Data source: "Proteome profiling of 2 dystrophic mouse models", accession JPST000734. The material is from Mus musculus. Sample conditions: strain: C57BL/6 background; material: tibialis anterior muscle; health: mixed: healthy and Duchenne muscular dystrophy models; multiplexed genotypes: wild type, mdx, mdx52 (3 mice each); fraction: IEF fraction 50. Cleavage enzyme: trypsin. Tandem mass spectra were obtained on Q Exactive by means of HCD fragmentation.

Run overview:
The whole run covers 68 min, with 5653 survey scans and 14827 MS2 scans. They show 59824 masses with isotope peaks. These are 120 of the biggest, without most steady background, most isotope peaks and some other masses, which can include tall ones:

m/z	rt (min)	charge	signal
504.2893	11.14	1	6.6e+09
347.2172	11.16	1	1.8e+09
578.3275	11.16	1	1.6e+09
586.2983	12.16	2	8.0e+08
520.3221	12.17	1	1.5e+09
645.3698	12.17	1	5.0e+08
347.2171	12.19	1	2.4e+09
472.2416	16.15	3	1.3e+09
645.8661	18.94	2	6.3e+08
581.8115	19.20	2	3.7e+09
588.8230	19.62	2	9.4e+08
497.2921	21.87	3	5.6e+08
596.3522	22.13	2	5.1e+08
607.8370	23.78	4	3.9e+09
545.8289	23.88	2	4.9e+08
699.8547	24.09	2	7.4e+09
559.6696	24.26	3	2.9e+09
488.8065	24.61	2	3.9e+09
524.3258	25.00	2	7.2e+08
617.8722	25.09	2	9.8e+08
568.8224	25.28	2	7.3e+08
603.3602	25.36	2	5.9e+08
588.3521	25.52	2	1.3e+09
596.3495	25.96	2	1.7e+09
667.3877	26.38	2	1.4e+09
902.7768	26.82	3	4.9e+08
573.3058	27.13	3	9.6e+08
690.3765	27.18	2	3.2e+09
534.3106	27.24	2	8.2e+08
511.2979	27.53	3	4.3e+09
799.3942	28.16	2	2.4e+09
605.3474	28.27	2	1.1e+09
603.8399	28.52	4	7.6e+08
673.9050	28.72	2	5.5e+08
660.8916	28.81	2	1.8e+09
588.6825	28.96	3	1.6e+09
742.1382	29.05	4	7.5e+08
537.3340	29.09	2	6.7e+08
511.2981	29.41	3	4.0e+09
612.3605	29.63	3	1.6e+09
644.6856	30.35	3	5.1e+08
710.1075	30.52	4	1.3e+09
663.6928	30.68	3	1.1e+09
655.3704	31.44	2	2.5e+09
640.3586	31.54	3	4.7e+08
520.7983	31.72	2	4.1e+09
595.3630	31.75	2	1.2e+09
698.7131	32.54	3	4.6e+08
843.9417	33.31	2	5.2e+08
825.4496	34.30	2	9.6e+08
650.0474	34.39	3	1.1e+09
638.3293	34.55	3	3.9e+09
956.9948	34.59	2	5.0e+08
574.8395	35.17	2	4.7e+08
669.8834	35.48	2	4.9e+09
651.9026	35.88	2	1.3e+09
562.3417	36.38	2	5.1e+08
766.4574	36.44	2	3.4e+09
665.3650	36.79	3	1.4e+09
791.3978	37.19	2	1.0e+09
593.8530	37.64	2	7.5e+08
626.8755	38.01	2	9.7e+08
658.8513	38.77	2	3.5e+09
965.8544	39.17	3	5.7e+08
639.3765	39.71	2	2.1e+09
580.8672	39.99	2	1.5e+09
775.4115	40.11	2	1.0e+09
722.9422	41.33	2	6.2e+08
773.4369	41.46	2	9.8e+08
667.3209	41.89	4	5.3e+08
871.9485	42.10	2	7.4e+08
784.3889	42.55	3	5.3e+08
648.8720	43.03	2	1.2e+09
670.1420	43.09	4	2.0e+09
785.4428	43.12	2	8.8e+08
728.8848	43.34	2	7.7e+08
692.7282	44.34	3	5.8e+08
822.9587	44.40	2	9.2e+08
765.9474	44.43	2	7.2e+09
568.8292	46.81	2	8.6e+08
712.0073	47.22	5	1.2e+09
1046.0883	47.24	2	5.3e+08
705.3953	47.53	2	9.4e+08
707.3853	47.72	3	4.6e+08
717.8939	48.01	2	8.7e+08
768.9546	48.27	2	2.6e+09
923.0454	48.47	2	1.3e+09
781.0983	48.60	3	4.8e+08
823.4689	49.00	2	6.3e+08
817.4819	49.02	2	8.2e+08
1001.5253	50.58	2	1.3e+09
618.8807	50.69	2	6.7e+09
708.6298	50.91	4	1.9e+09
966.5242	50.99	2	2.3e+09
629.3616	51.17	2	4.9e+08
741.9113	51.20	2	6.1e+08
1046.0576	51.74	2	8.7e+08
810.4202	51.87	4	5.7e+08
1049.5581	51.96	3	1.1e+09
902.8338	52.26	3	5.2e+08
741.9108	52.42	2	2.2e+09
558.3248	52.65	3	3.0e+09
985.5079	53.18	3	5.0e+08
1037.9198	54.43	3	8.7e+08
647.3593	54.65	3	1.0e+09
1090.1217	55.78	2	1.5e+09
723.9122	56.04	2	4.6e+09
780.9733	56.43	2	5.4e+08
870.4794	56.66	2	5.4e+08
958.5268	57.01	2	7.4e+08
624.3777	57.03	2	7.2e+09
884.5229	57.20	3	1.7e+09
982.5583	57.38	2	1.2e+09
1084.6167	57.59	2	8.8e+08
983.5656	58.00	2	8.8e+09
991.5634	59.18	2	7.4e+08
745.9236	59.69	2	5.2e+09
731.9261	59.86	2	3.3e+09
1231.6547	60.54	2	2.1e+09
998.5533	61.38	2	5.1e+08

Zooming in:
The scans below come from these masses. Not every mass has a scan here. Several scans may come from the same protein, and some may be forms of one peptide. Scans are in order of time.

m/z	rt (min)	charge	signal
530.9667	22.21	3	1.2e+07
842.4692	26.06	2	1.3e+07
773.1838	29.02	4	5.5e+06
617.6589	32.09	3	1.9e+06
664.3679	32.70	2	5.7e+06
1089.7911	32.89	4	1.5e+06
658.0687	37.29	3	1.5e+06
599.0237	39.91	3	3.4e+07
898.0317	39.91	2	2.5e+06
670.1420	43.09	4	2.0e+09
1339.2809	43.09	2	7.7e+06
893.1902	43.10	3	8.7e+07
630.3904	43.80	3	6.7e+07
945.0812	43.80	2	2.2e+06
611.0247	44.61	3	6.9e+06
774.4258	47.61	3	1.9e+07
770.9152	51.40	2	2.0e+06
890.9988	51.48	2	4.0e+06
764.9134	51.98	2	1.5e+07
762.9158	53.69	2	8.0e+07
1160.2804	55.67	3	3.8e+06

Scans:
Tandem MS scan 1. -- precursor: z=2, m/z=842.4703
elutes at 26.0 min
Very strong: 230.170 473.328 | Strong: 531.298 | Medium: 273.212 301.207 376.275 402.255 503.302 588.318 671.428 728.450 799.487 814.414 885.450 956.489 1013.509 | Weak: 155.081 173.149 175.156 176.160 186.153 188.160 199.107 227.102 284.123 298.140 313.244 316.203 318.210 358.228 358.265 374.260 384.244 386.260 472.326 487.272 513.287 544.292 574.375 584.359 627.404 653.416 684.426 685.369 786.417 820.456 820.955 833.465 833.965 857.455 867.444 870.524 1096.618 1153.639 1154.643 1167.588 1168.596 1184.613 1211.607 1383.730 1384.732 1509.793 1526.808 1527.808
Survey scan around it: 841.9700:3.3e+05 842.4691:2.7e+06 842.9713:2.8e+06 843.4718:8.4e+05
First choice: (+229.16)-ATEGPEAAGPTPK(+229.16) (almost certain, 99%)
From: a variant or close relative of EH domain-binding protein 1-like protein 1 (Ehbp1l1, Q99MS7)
Fragment annotation: 376.28 is y1, 473.33 is y2, 574.38 is y3, 671.43 is y4, 728.45 is y5, 799.49 is y6, 870.52 is y7, 1096.62 is y9, 1153.64 is y10, 1383.73 is y12, 301.21 is b1, 402.26 is b2, 531.30 is b3, 588.32 is b4, 685.37 is b5, 814.41 is b6, 885.45 is b7, 956.49 is b8, 1013.51 is b9, 1211.61 is b11, 358.27 is y1-H2O, 653.42 is y4-H2O, 384.24 is b2-H2O, 513.29 is b3-H2O, 867.44 is b7-H2O, 273.21 is a1, 374.26 is a2, 503.30 is a3, 786.42 is a6, 857.46 is a7, 833.47 is precursor-H2O++, 155.08 is internal GP, 199.11 is internal PT, 227.10 is internal PE, 284.12 is internal EGP, 298.14 is internal PEA, 230.17 is cleaved tag, 833.97 is precursor-H2O++ M+1, 1384.73 is y12 M+1

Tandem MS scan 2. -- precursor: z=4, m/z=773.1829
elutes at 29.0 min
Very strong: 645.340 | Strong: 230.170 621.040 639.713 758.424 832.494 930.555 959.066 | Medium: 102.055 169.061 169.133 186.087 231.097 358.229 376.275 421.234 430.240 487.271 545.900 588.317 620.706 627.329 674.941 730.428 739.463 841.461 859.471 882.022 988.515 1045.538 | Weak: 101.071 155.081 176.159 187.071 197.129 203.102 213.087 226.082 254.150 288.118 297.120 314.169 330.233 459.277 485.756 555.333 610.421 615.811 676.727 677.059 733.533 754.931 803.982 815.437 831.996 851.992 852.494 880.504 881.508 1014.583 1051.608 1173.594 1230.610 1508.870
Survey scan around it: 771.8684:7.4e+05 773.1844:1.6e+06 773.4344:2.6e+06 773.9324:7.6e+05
First choice: (+229.16)-QETGITEGQGPVGEEEEK(+229.16)K(+229.16)K(+229.16) (almost certain, 99%)
From: Density-regulated protein (Denr, Q9CQJ6)
Fragment annotation: 376.28 is y1, 733.53 is y2, 545.90 is y3++, 610.42 is y4++, 674.94 is y5++, 739.46 is y6++, 803.98 is y7++, 832.49 is y8++, 555.33 is y8+++, 882.02 is y9++, 930.56 is y10++, 620.71 is y10+++, 959.07 is y11++, 639.71 is y11+++, 1051.61 is y13++, 358.23 is b1, 487.27 is b2, 588.32 is b3, 645.34 is b4, 758.42 is b5, 859.47 is b6, 988.52 is b7, 1045.54 is b8, 1173.59 is b9, 1230.61 is b10, 1014.58 is y12-NH3++, 627.33 is b4-H2O, 841.46 is b6-H2O, 330.23 is a1, 459.28 is a2, 730.43 is a5, 155.08 is internal GP, 169.06 is internal EG-H2O, 169.13 is internal PV-CO, 186.09 is internal GQ, 187.07 is internal EG, 197.13 is internal PV, 203.10 is internal ET-CO, 213.09 is internal ET-H2O, 231.10 is internal ET, 254.15 is internal GPV, 288.12 is internal ETG, 101.07 is imm Q, 102.06 is imm E, 230.17 is cleaved tag, 621.04 is y10+++ M+1

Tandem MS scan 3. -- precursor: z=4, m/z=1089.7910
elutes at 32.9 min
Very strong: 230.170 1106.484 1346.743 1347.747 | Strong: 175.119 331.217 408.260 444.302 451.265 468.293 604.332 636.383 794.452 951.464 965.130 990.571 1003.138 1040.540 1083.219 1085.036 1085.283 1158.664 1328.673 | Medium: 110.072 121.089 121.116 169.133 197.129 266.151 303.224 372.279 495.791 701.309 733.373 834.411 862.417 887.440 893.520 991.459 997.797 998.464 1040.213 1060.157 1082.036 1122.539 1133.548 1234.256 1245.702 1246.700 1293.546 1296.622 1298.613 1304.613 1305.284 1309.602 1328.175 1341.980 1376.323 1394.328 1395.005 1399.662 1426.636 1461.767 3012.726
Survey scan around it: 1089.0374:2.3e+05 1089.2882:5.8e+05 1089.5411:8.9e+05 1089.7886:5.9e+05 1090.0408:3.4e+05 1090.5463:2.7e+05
First choice: (+229.16)-TLC(+57.02)EEEDEGHIRPQQAAARPSSAEDTSPAPVSAPAPPVR at M+3 (highly likely, 95%)
From: EH domain-binding protein 1-like protein 1 (Ehbp1l1, Q99MS7)
Fragment annotation: 175.12 is y1, 468.29 is y4, 636.38 is y6, 794.45 is y8, 893.52 is y9, 990.57 is y10, 495.79 is y10++, 1158.66 is y12, 1245.70 is y13, 1346.74 is y14, 1461.77 is y15, 1328.18 is y27++, 1040.21 is y31+++, 1083.22 is y32+++, 331.22 is b1, 444.30 is b2, 604.33 is b3, 733.37 is b4, 862.42 is b5, 991.46 is b6, 1106.48 is b7, 1003.14 is b25+++, 451.27 is y4-NH3, 303.22 is a1, 169.13 is internal PV-CO, 197.13 is internal PV, 266.15 is internal PAP, 110.07 is imm H, 230.17 is cleaved tag, 1040.54 is y31+++ M+1, 1246.70 is y13 M+1, 1328.67 is y27++ M+1, 1347.75 is y14 M+1

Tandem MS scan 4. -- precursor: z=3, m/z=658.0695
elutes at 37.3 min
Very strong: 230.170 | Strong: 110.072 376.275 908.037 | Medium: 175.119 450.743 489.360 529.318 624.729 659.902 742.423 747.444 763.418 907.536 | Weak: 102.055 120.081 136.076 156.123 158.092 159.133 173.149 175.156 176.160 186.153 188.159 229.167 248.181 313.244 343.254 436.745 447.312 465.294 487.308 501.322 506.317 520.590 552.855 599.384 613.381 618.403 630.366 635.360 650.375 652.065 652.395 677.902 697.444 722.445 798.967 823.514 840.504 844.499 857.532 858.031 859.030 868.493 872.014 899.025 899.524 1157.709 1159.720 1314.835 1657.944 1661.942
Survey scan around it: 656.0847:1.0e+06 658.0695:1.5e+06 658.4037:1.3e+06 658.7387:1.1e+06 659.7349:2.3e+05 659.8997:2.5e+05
First choice: (+229.16)-AK(+100.02)EPIK(+229.16)EELK(+229.16) (highly likely, 90%)
From: Isoform 2 of Aspartyl/asparaginyl beta-hydroxylase (Asph, Q8BSY0-2) (or a close relative)
Fragment annotation: 376.28 is y1, 489.36 is y2, 618.40 is y3, 747.44 is y4, 552.86 is y5++, 1314.84 is y7, 722.45 is y8++, 529.32 is b2, 868.49 is b5, 613.38 is b6++, 677.90 is b7++, 742.42 is b8++, 798.97 is b9++, 501.32 is a2, 630.37 is a3, 840.50 is a5, 652.07 is precursor-H2O+++, 652.40 is precursor-NH3+++, 697.44 is internal EPIK(+229.16), 102.06 is imm E, 230.17 is cleaved tag

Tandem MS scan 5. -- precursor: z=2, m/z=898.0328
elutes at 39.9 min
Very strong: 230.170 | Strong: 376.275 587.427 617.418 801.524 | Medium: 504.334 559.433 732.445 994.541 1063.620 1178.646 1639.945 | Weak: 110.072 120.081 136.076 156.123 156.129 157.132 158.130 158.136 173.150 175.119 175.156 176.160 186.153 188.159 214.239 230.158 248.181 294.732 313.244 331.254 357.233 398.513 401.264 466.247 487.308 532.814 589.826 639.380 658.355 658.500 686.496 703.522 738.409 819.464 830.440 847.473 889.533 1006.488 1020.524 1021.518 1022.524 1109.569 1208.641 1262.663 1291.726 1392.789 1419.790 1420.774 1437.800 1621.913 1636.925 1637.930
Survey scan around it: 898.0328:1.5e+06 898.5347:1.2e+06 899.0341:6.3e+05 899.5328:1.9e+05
First choice: (+229.16)-K(+229.16)VDFDDIQK(+229.16) (almost certain, 99%)
From: Troponin T, fast skeletal muscle (Tnnt3, Q9QZ47)
Fragment annotation: 376.28 is y1, 504.33 is y2, 617.42 is y3, 732.45 is y4, 847.47 is y5, 994.54 is y6, 1109.57 is y7, 1208.64 is y8, 587.43 is b1, 686.50 is b2, 801.52 is b3, 1063.62 is b5, 1178.65 is b6, 589.83 is b6++, 1291.73 is b7, 1419.79 is b8, 487.31 is y2-NH3, 830.44 is y5-NH3, 559.43 is a1, 658.50 is a2, 120.08 is imm F, 230.17 is cleaved tag

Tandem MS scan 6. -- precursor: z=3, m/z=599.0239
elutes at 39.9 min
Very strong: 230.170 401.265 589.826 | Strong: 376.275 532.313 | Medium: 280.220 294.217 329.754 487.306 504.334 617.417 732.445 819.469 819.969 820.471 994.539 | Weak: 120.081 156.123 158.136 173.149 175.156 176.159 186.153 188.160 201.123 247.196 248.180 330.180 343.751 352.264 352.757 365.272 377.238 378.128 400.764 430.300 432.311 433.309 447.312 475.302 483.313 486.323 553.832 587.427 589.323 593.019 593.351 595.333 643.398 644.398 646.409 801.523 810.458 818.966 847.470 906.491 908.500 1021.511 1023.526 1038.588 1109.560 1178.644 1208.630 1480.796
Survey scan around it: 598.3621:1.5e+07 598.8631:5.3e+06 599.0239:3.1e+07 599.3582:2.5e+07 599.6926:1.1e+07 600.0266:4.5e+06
Same neutral mass as scan 5, in a different charge state and at about the same time. Recurring here: scan 5's y1, y2, y3, y4, y5, y6, y7 and y8.
First choice: (+229.16)-K(+229.16)VDFDDIQK(+229.16) (almost certain, 99%)
From: Troponin T, fast skeletal muscle (Tnnt3, Q9QZ47)
Fragment annotation: 376.28 is y1, 504.33 is y2, 617.42 is y3, 732.45 is y4, 847.47 is y5, 994.54 is y6, 1109.56 is y7, 1208.63 is y8, 587.43 is b1, 294.22 is b1++, 343.75 is b2++, 801.52 is b3, 401.27 is b3++, 532.31 is b5++, 1178.64 is b6, 589.83 is b6++, 486.32 is y2-H2O, 487.31 is y2-NH3, 593.02 is precursor-H2O+++, 593.35 is precursor-NH3+++, 378.13 is internal DFD, 120.08 is imm F, 230.17 is cleaved tag

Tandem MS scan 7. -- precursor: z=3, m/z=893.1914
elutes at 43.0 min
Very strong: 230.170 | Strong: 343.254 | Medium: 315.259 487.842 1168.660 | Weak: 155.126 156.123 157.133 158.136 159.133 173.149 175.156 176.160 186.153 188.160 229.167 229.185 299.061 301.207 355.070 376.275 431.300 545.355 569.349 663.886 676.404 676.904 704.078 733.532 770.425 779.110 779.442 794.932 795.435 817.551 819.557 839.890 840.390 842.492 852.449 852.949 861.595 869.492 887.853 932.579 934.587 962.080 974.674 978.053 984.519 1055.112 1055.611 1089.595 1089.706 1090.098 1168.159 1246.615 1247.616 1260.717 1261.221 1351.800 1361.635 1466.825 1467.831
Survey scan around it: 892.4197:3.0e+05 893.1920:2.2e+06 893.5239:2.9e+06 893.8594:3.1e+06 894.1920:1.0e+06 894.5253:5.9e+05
First choice: (+229.16)-IPEGEK(+229.16)VDFDDIQK(+229.16)K(+229.16) (almost certain, 99%)
From: Troponin T, fast skeletal muscle (Tnnt3, Q9QZ47)
Fragment annotation: 376.28 is y1, 733.53 is y2, 861.60 is y3, 431.30 is y3++, 974.67 is y4, 487.84 is y4++, 1089.71 is y5, 545.36 is y5++, 1351.80 is y7, 676.40 is y7++, 1466.83 is y8, 962.08 is y10++, 1055.11 is y12++, 1168.16 is y14++, 779.11 is y14+++, 343.25 is b1, 569.35 is b3, 663.89 is b8++, 794.93 is b10++, 852.45 is b11++, 315.26 is a1, 770.43 is internal PEGEK(+229.16), 869.49 is internal PEGEK(+229.16)V, 230.17 is cleaved tag, 676.90 is y7++ M+1, 779.44 is y14+++ M+1, 795.44 is b10++ M+1, 852.95 is b11++ M+1, 1055.61 is y12++ M+1, 1168.66 is y14++ M+1, 1467.83 is y8 M+1

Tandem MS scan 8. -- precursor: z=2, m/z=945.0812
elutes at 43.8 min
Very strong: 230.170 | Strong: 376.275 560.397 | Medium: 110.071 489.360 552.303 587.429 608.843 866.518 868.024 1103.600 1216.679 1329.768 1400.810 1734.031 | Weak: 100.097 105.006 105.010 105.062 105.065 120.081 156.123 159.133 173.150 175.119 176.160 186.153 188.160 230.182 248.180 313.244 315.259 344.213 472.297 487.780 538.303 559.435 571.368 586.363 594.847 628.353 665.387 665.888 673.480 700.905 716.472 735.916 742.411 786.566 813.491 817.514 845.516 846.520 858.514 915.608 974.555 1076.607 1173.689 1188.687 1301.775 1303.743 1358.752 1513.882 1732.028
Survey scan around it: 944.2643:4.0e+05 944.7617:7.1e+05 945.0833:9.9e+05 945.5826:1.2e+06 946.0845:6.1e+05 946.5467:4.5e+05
First choice: (+229.16)-K(+229.16)EEEELIALK(+229.16) (almost certain, 99%)
From: Troponin T, fast skeletal muscle (Tnnt3, Q9QZ47) (or a close relative)
Fragment annotation: 376.28 is y1, 489.36 is y2, 560.40 is y3, 673.48 is y4, 786.57 is y5, 915.61 is y6, 1173.69 is y8, 587.43 is b1, 716.47 is b2, 845.52 is b3, 974.56 is b4, 1103.60 is b5, 552.30 is b5++, 1216.68 is b6, 608.84 is b6++, 1329.77 is b7, 665.39 is b7++, 1400.81 is b8, 700.91 is b8++, 1513.88 is b9, 559.44 is a1, 817.51 is a3, 1188.69 is a6, 1301.78 is a7, 230.17 is cleaved tag, 665.89 is b7++ M+1

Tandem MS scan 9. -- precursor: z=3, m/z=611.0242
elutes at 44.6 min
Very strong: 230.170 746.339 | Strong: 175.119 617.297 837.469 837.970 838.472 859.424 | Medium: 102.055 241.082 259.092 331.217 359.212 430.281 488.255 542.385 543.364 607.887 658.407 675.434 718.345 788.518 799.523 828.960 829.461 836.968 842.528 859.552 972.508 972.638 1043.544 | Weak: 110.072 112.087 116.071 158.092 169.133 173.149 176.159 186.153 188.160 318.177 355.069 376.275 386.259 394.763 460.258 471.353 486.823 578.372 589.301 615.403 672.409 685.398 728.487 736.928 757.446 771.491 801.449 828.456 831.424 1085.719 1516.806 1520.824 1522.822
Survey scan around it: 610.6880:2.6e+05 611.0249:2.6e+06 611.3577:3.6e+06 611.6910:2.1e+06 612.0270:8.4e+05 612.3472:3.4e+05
First choice: (+229.16)-EEEELIALK(+229.16)E(+14.02)R (highly likely, 90%)
From: Troponin T, fast skeletal muscle (Tnnt3, Q9QZ47)
Fragment annotation: 175.12 is y1, 318.18 is y2, 675.43 is y3, 788.52 is y4, 394.76 is y4++, 859.55 is y5, 430.28 is y5++, 972.64 is y6, 486.82 is y6++, 1085.72 is y7, 543.36 is y7++, 607.89 is y8++, 672.41 is y9++, 736.93 is y10++, 359.21 is b1, 488.26 is b2, 617.30 is b3, 746.34 is b4, 859.42 is b5, 972.51 is b6, 1043.54 is b7, 757.45 is b9++, 158.09 is y1-NH3, 658.41 is y3-NH3, 771.49 is y4-NH3, 842.53 is y5-NH3, 331.22 is a1, 460.26 is a2, 589.30 is a3, 718.35 is a4, 831.42 is a5, 241.08 is internal EE-H2O, 259.09 is internal EE, 542.39 is internal ALK(+229.16), 102.06 is imm E, 112.09 is imm R-NH3, 230.17 is cleaved tag

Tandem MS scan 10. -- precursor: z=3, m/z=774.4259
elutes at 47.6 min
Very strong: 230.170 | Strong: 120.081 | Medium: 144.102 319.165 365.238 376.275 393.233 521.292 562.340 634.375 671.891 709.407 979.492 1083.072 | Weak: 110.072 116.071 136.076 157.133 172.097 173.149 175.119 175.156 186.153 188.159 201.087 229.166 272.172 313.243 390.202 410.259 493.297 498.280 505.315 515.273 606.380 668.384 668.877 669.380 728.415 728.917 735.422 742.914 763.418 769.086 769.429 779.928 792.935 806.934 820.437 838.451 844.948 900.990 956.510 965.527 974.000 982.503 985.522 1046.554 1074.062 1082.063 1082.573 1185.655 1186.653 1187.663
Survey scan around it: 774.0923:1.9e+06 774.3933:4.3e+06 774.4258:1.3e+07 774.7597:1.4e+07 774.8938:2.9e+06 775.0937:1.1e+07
First choice: (+229.16)-YQLETDK(+229.16)FEFGEK(+229.16) (almost certain, 99%)
From: Troponin T, fast skeletal muscle (Tnnt3, Q9QZ47)
Fragment annotation: 376.28 is y1, 505.32 is y2, 562.34 is y3, 709.41 is y4, 838.45 is y5, 985.52 is y6, 671.89 is y7++, 779.93 is y9++, 900.99 is y11++, 393.23 is b1, 521.29 is b2, 634.38 is b3, 763.42 is b4, 979.49 is b6, 668.88 is b7++, 806.93 is b9++, 820.44 is y5-H2O, 956.51 is y12-NH3++, 365.24 is a1, 493.30 is a2, 606.38 is a3, 735.42 is a4, 120.08 is imm F, 136.08 is imm Y, 230.17 is cleaved tag, 669.38 is b7++ M+1

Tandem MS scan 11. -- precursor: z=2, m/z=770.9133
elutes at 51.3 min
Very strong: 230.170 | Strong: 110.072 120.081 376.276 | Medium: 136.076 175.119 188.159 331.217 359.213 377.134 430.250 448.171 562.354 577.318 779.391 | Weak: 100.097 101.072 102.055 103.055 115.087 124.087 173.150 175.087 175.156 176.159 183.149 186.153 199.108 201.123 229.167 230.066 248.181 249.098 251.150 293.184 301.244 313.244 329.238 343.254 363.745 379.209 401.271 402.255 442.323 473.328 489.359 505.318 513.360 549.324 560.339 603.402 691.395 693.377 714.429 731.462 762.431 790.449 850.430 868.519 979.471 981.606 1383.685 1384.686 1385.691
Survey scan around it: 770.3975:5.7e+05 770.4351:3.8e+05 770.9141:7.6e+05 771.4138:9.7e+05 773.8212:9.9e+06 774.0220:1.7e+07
First choice: (+229.16)-EAFW(+15.99)AEWK(+229.16) (highly likely, 90%)
From: Telethonin (Tcap, O70548)
Fragment annotation: 376.28 is y1, 562.35 is y2, 691.40 is y3, 762.43 is y4, 359.21 is b1, 430.25 is b2, 577.32 is b3, 779.39 is b4, 850.43 is b5, 979.47 is b6, 331.22 is a1, 402.26 is a2, 549.32 is a3, 102.06 is imm E, 120.08 is imm F, 230.17 is cleaved tag

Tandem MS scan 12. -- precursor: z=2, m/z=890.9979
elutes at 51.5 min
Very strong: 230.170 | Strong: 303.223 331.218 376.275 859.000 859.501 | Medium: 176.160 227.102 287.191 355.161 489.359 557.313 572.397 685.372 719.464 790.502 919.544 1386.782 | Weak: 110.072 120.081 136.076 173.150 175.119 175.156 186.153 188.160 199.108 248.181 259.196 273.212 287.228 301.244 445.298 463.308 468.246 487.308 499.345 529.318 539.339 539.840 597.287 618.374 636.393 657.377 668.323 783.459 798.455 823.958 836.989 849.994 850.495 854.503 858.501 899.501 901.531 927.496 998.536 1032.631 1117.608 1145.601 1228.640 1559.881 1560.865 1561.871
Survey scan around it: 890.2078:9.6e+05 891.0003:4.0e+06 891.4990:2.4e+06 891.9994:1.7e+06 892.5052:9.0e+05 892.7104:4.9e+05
First choice: (+229.16)-TPEQLEAFM(+15.99)LK(+229.16) (almost certain, 99%)
From: Proton-coupled zinc antiporter SLC30A9, mitochondrial (Slc30a9, Q5IRJ6)
Fragment annotation: 376.28 is y1, 489.36 is y2, 636.39 is y3, 783.46 is y4, 854.50 is y5, 331.22 is b1, 557.31 is b3, 685.37 is b4, 798.46 is b5, 927.50 is b6, 998.54 is b7, 1145.60 is b8, 572.40 is y3-CH4SO, 719.46 is y4-CH4SO, 790.50 is y5-CH4SO, 919.54 is y6-CH4SO, 1032.63 is y7-CH4SO, 1386.78 is y10-CH4SO, 1228.64 is b9-CH4SO, 303.22 is a1, 529.32 is a3, 657.38 is a4, 899.50 is a6, 1117.61 is a8, 859.00 is precursor-CH4SO++, 355.16 is internal PEQ, 468.25 is internal PEQL, 597.29 is internal PEQLE, 668.32 is internal PEQLEA, 120.08 is imm F, 230.17 is cleaved tag, 859.50 is precursor-CH4SO++ M+1

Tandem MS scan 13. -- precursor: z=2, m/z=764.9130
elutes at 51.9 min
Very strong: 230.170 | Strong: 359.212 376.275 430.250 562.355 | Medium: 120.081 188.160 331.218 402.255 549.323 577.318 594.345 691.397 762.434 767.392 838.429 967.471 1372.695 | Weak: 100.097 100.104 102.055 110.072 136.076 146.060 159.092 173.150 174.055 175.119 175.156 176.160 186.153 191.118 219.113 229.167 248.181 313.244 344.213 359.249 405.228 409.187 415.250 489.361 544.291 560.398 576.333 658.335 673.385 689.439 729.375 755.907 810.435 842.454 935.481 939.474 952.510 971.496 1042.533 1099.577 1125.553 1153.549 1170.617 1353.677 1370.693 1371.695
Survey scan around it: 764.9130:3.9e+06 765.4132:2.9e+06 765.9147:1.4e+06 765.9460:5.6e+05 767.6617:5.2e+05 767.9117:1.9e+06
Compared with scan 11, the neutral mass is about 12.00 Da lighter. Shared peaks include that scan's b1, b2, b3, y1, y2, y3 and y4. Shifted by that mass: that scan's b4 to 767.39, b5 to 838.43, b6 to 967.47.
First choice: (+229.16)-EAFW(+3.99)AEWK(+229.16) (highly likely, 90%)
From: Telethonin (Tcap, O70548)
Fragment annotation: 376.28 is y1, 562.36 is y2, 691.40 is y3, 762.43 is y4, 952.51 is y5, 1099.58 is y6, 1170.62 is y7, 359.21 is b1, 430.25 is b2, 577.32 is b3, 767.39 is b4, 838.43 is b5, 967.47 is b6, 1153.55 is b7, 359.25 is y1-NH3, 673.39 is y3-H2O, 935.48 is y5-NH3, 331.22 is a1, 402.26 is a2, 549.32 is a3, 810.44 is a5, 939.47 is a6, 1125.55 is a7, 755.91 is precursor-H2O++, 191.12 is internal AF-CO, 219.11 is internal AF, 409.19 is internal AFW(+3.99), 102.06 is imm E, 120.08 is imm F, 159.09 is imm W, 230.17 is cleaved tag

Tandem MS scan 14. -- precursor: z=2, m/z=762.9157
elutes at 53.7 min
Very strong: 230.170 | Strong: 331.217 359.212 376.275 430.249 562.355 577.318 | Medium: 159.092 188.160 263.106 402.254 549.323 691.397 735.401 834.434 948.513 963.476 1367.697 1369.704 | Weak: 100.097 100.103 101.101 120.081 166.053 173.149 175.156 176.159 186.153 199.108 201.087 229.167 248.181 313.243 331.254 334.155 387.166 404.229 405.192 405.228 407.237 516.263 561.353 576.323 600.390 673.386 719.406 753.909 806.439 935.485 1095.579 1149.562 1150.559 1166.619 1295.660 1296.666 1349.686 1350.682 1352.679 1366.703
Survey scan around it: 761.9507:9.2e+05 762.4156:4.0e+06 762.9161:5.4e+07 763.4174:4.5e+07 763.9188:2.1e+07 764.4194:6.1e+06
Compared with scan 13, the neutral mass is about 3.99 Da lighter. The peaks in common include scan 13's b1, b2, b3, y1, y2 and y3. Moved by the same mass: that scan's b5 to 834.43, b6 to 963.48, b7 to 1149.56, y5 to 948.51, y6 to 1095.58.
First choice: (+229.16)-EAFWAEWK(+229.16) (almost certain, 98%)
From: Telethonin (Tcap, O70548)
Fragment annotation: 376.28 is y1, 562.36 is y2, 691.40 is y3, 948.51 is y5, 1095.58 is y6, 1166.62 is y7, 359.21 is b1, 430.25 is b2, 577.32 is b3, 834.43 is b5, 963.48 is b6, 1149.56 is b7, 673.39 is y3-H2O, 331.22 is a1, 402.25 is a2, 549.32 is a3, 806.44 is a5, 935.49 is a6, 753.91 is precursor-H2O++, 201.09 is internal AE, 334.16 is internal FW, 387.17 is internal WAE, 405.19 is internal AFW, 120.08 is imm F, 159.09 is imm W, 230.17 is cleaved tag, 1150.56 is b7 M+1

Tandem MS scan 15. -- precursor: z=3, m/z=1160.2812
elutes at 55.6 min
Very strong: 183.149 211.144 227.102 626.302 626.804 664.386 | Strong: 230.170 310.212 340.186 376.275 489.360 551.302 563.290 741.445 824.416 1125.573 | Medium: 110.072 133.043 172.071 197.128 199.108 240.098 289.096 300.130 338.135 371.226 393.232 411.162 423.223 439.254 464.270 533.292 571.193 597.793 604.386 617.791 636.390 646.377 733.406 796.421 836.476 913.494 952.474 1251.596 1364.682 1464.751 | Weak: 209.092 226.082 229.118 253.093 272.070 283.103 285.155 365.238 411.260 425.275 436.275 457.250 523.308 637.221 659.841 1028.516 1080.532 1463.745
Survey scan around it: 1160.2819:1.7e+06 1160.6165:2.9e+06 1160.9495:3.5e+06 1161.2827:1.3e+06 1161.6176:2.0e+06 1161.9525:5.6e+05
First choice: (+229.16)-YASIC(+57.02)QQNGIVPIVEPEILPDGDHDLK(+229.16) (almost certain, 99%)
From: Fructose-bisphosphate aldolase A (Aldoa, P05064) (or a close relative)
Fragment annotation: 376.28 is y1, 489.36 is y2, 604.39 is y3, 741.45 is y4, 371.23 is y4++, 913.49 is y6, 457.25 is y6++, 1028.52 is y7, 1125.57 is y8, 563.29 is y8++, 393.23 is b1, 464.27 is b2, 551.30 is b3, 664.39 is b4, 824.42 is b5, 952.47 is b6, 1080.53 is b7, 1251.60 is b9, 1364.68 is b10, 1463.75 is b11, 533.29 is b3-H2O, 646.38 is b4-H2O, 365.24 is a1, 436.28 is a2, 523.31 is a3, 636.39 is a4, 796.42 is a5, 172.07 is internal NG, 183.15 is internal PI-CO, 197.13 is internal VP, 199.11 is internal EP-CO, 209.09 is internal EP-H2O, 211.14 is internal PI, 227.10 is internal EP, 229.12 is internal VE, 253.09 is internal DH, 285.16 is internal NGI, 289.10 is internal C(+57.02)Q, 300.13 is internal QNG, 310.21 is internal IVP, 340.19 is internal PEI, 439.25 is internal PIVE, 637.22 is internal PDGDHD, 110.07 is imm H, 133.04 is imm C(cam), 230.17 is cleaved tag, 1464.75 is b11 M+1

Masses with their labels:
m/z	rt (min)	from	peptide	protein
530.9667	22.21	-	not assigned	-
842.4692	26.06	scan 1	(+229.16)-ATEGPEAAGPTPK(+229.16)	a variant or close relative of Ehbp1l1
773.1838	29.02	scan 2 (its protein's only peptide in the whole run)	(+229.16)-QETGITEGQGPVGEEEEK(+229.16)K(+229.16)K(+229.16)	Denr (rests on one peptide)
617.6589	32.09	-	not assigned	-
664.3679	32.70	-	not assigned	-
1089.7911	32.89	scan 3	(+229.16)-TLC(+57.02)EEEDEGHIRPQQAAARPSSAEDTSPAPVSAPAPPVR at M+3	Ehbp1l1
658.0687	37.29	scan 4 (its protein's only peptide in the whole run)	(+229.16)-AK(+100.02)EPIK(+229.16)EELK(+229.16)	Asph (or a close relative) (rests on one peptide)
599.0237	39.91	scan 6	(+229.16)-K(+229.16)VDFDDIQK(+229.16)	Tnnt3
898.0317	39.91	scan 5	(+229.16)-K(+229.16)VDFDDIQK(+229.16)	Tnnt3
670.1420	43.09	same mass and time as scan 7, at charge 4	(+229.16)-IPEGEK(+229.16)VDFDDIQK(+229.16)K(+229.16)	Tnnt3
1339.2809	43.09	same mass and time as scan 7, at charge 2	(+229.16)-IPEGEK(+229.16)VDFDDIQK(+229.16)K(+229.16)	Tnnt3
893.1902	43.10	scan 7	(+229.16)-IPEGEK(+229.16)VDFDDIQK(+229.16)K(+229.16)	Tnnt3
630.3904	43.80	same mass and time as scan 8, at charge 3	(+229.16)-K(+229.16)EEEELIALK(+229.16)	Tnnt3 (or a close relative)
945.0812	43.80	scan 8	(+229.16)-K(+229.16)EEEELIALK(+229.16)	Tnnt3 (or a close relative)
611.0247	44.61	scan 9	(+229.16)-EEEELIALK(+229.16)E(+14.02)R	Tnnt3
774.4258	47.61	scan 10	(+229.16)-YQLETDK(+229.16)FEFGEK(+229.16)	Tnnt3
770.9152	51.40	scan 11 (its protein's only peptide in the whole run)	(+229.16)-EAFW(+15.99)AEWK(+229.16)	Tcap (rests on one peptide)
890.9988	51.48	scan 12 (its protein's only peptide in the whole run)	(+229.16)-TPEQLEAFM(+15.99)LK(+229.16)	Slc30a9 (rests on one peptide)
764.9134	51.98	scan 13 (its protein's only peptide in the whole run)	(+229.16)-EAFW(+3.99)AEWK(+229.16)	Tcap (rests on one peptide)
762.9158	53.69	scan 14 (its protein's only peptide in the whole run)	(+229.16)-EAFWAEWK(+229.16)	Tcap (rests on one peptide)
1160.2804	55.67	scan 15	(+229.16)-YASIC(+57.02)QQNGIVPIVEPEILPDGDHDLK(+229.16)	Aldoa (or a close relative)

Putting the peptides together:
- Scans 1 and 3: 2 peptides of EH domain-binding protein 1-like protein 1 (Ehbp1l1, Q99MS7) or of its close relatives.
- Scans 5, 6, 7, 8, 9 and 10: 5 peptides of Troponin T, fast skeletal muscle (Tnnt3, Q9QZ47). These scans cover residues 62-76, 98-109 and 222-234 of its 272 residues. 1 of the peptides could also come from a close relative.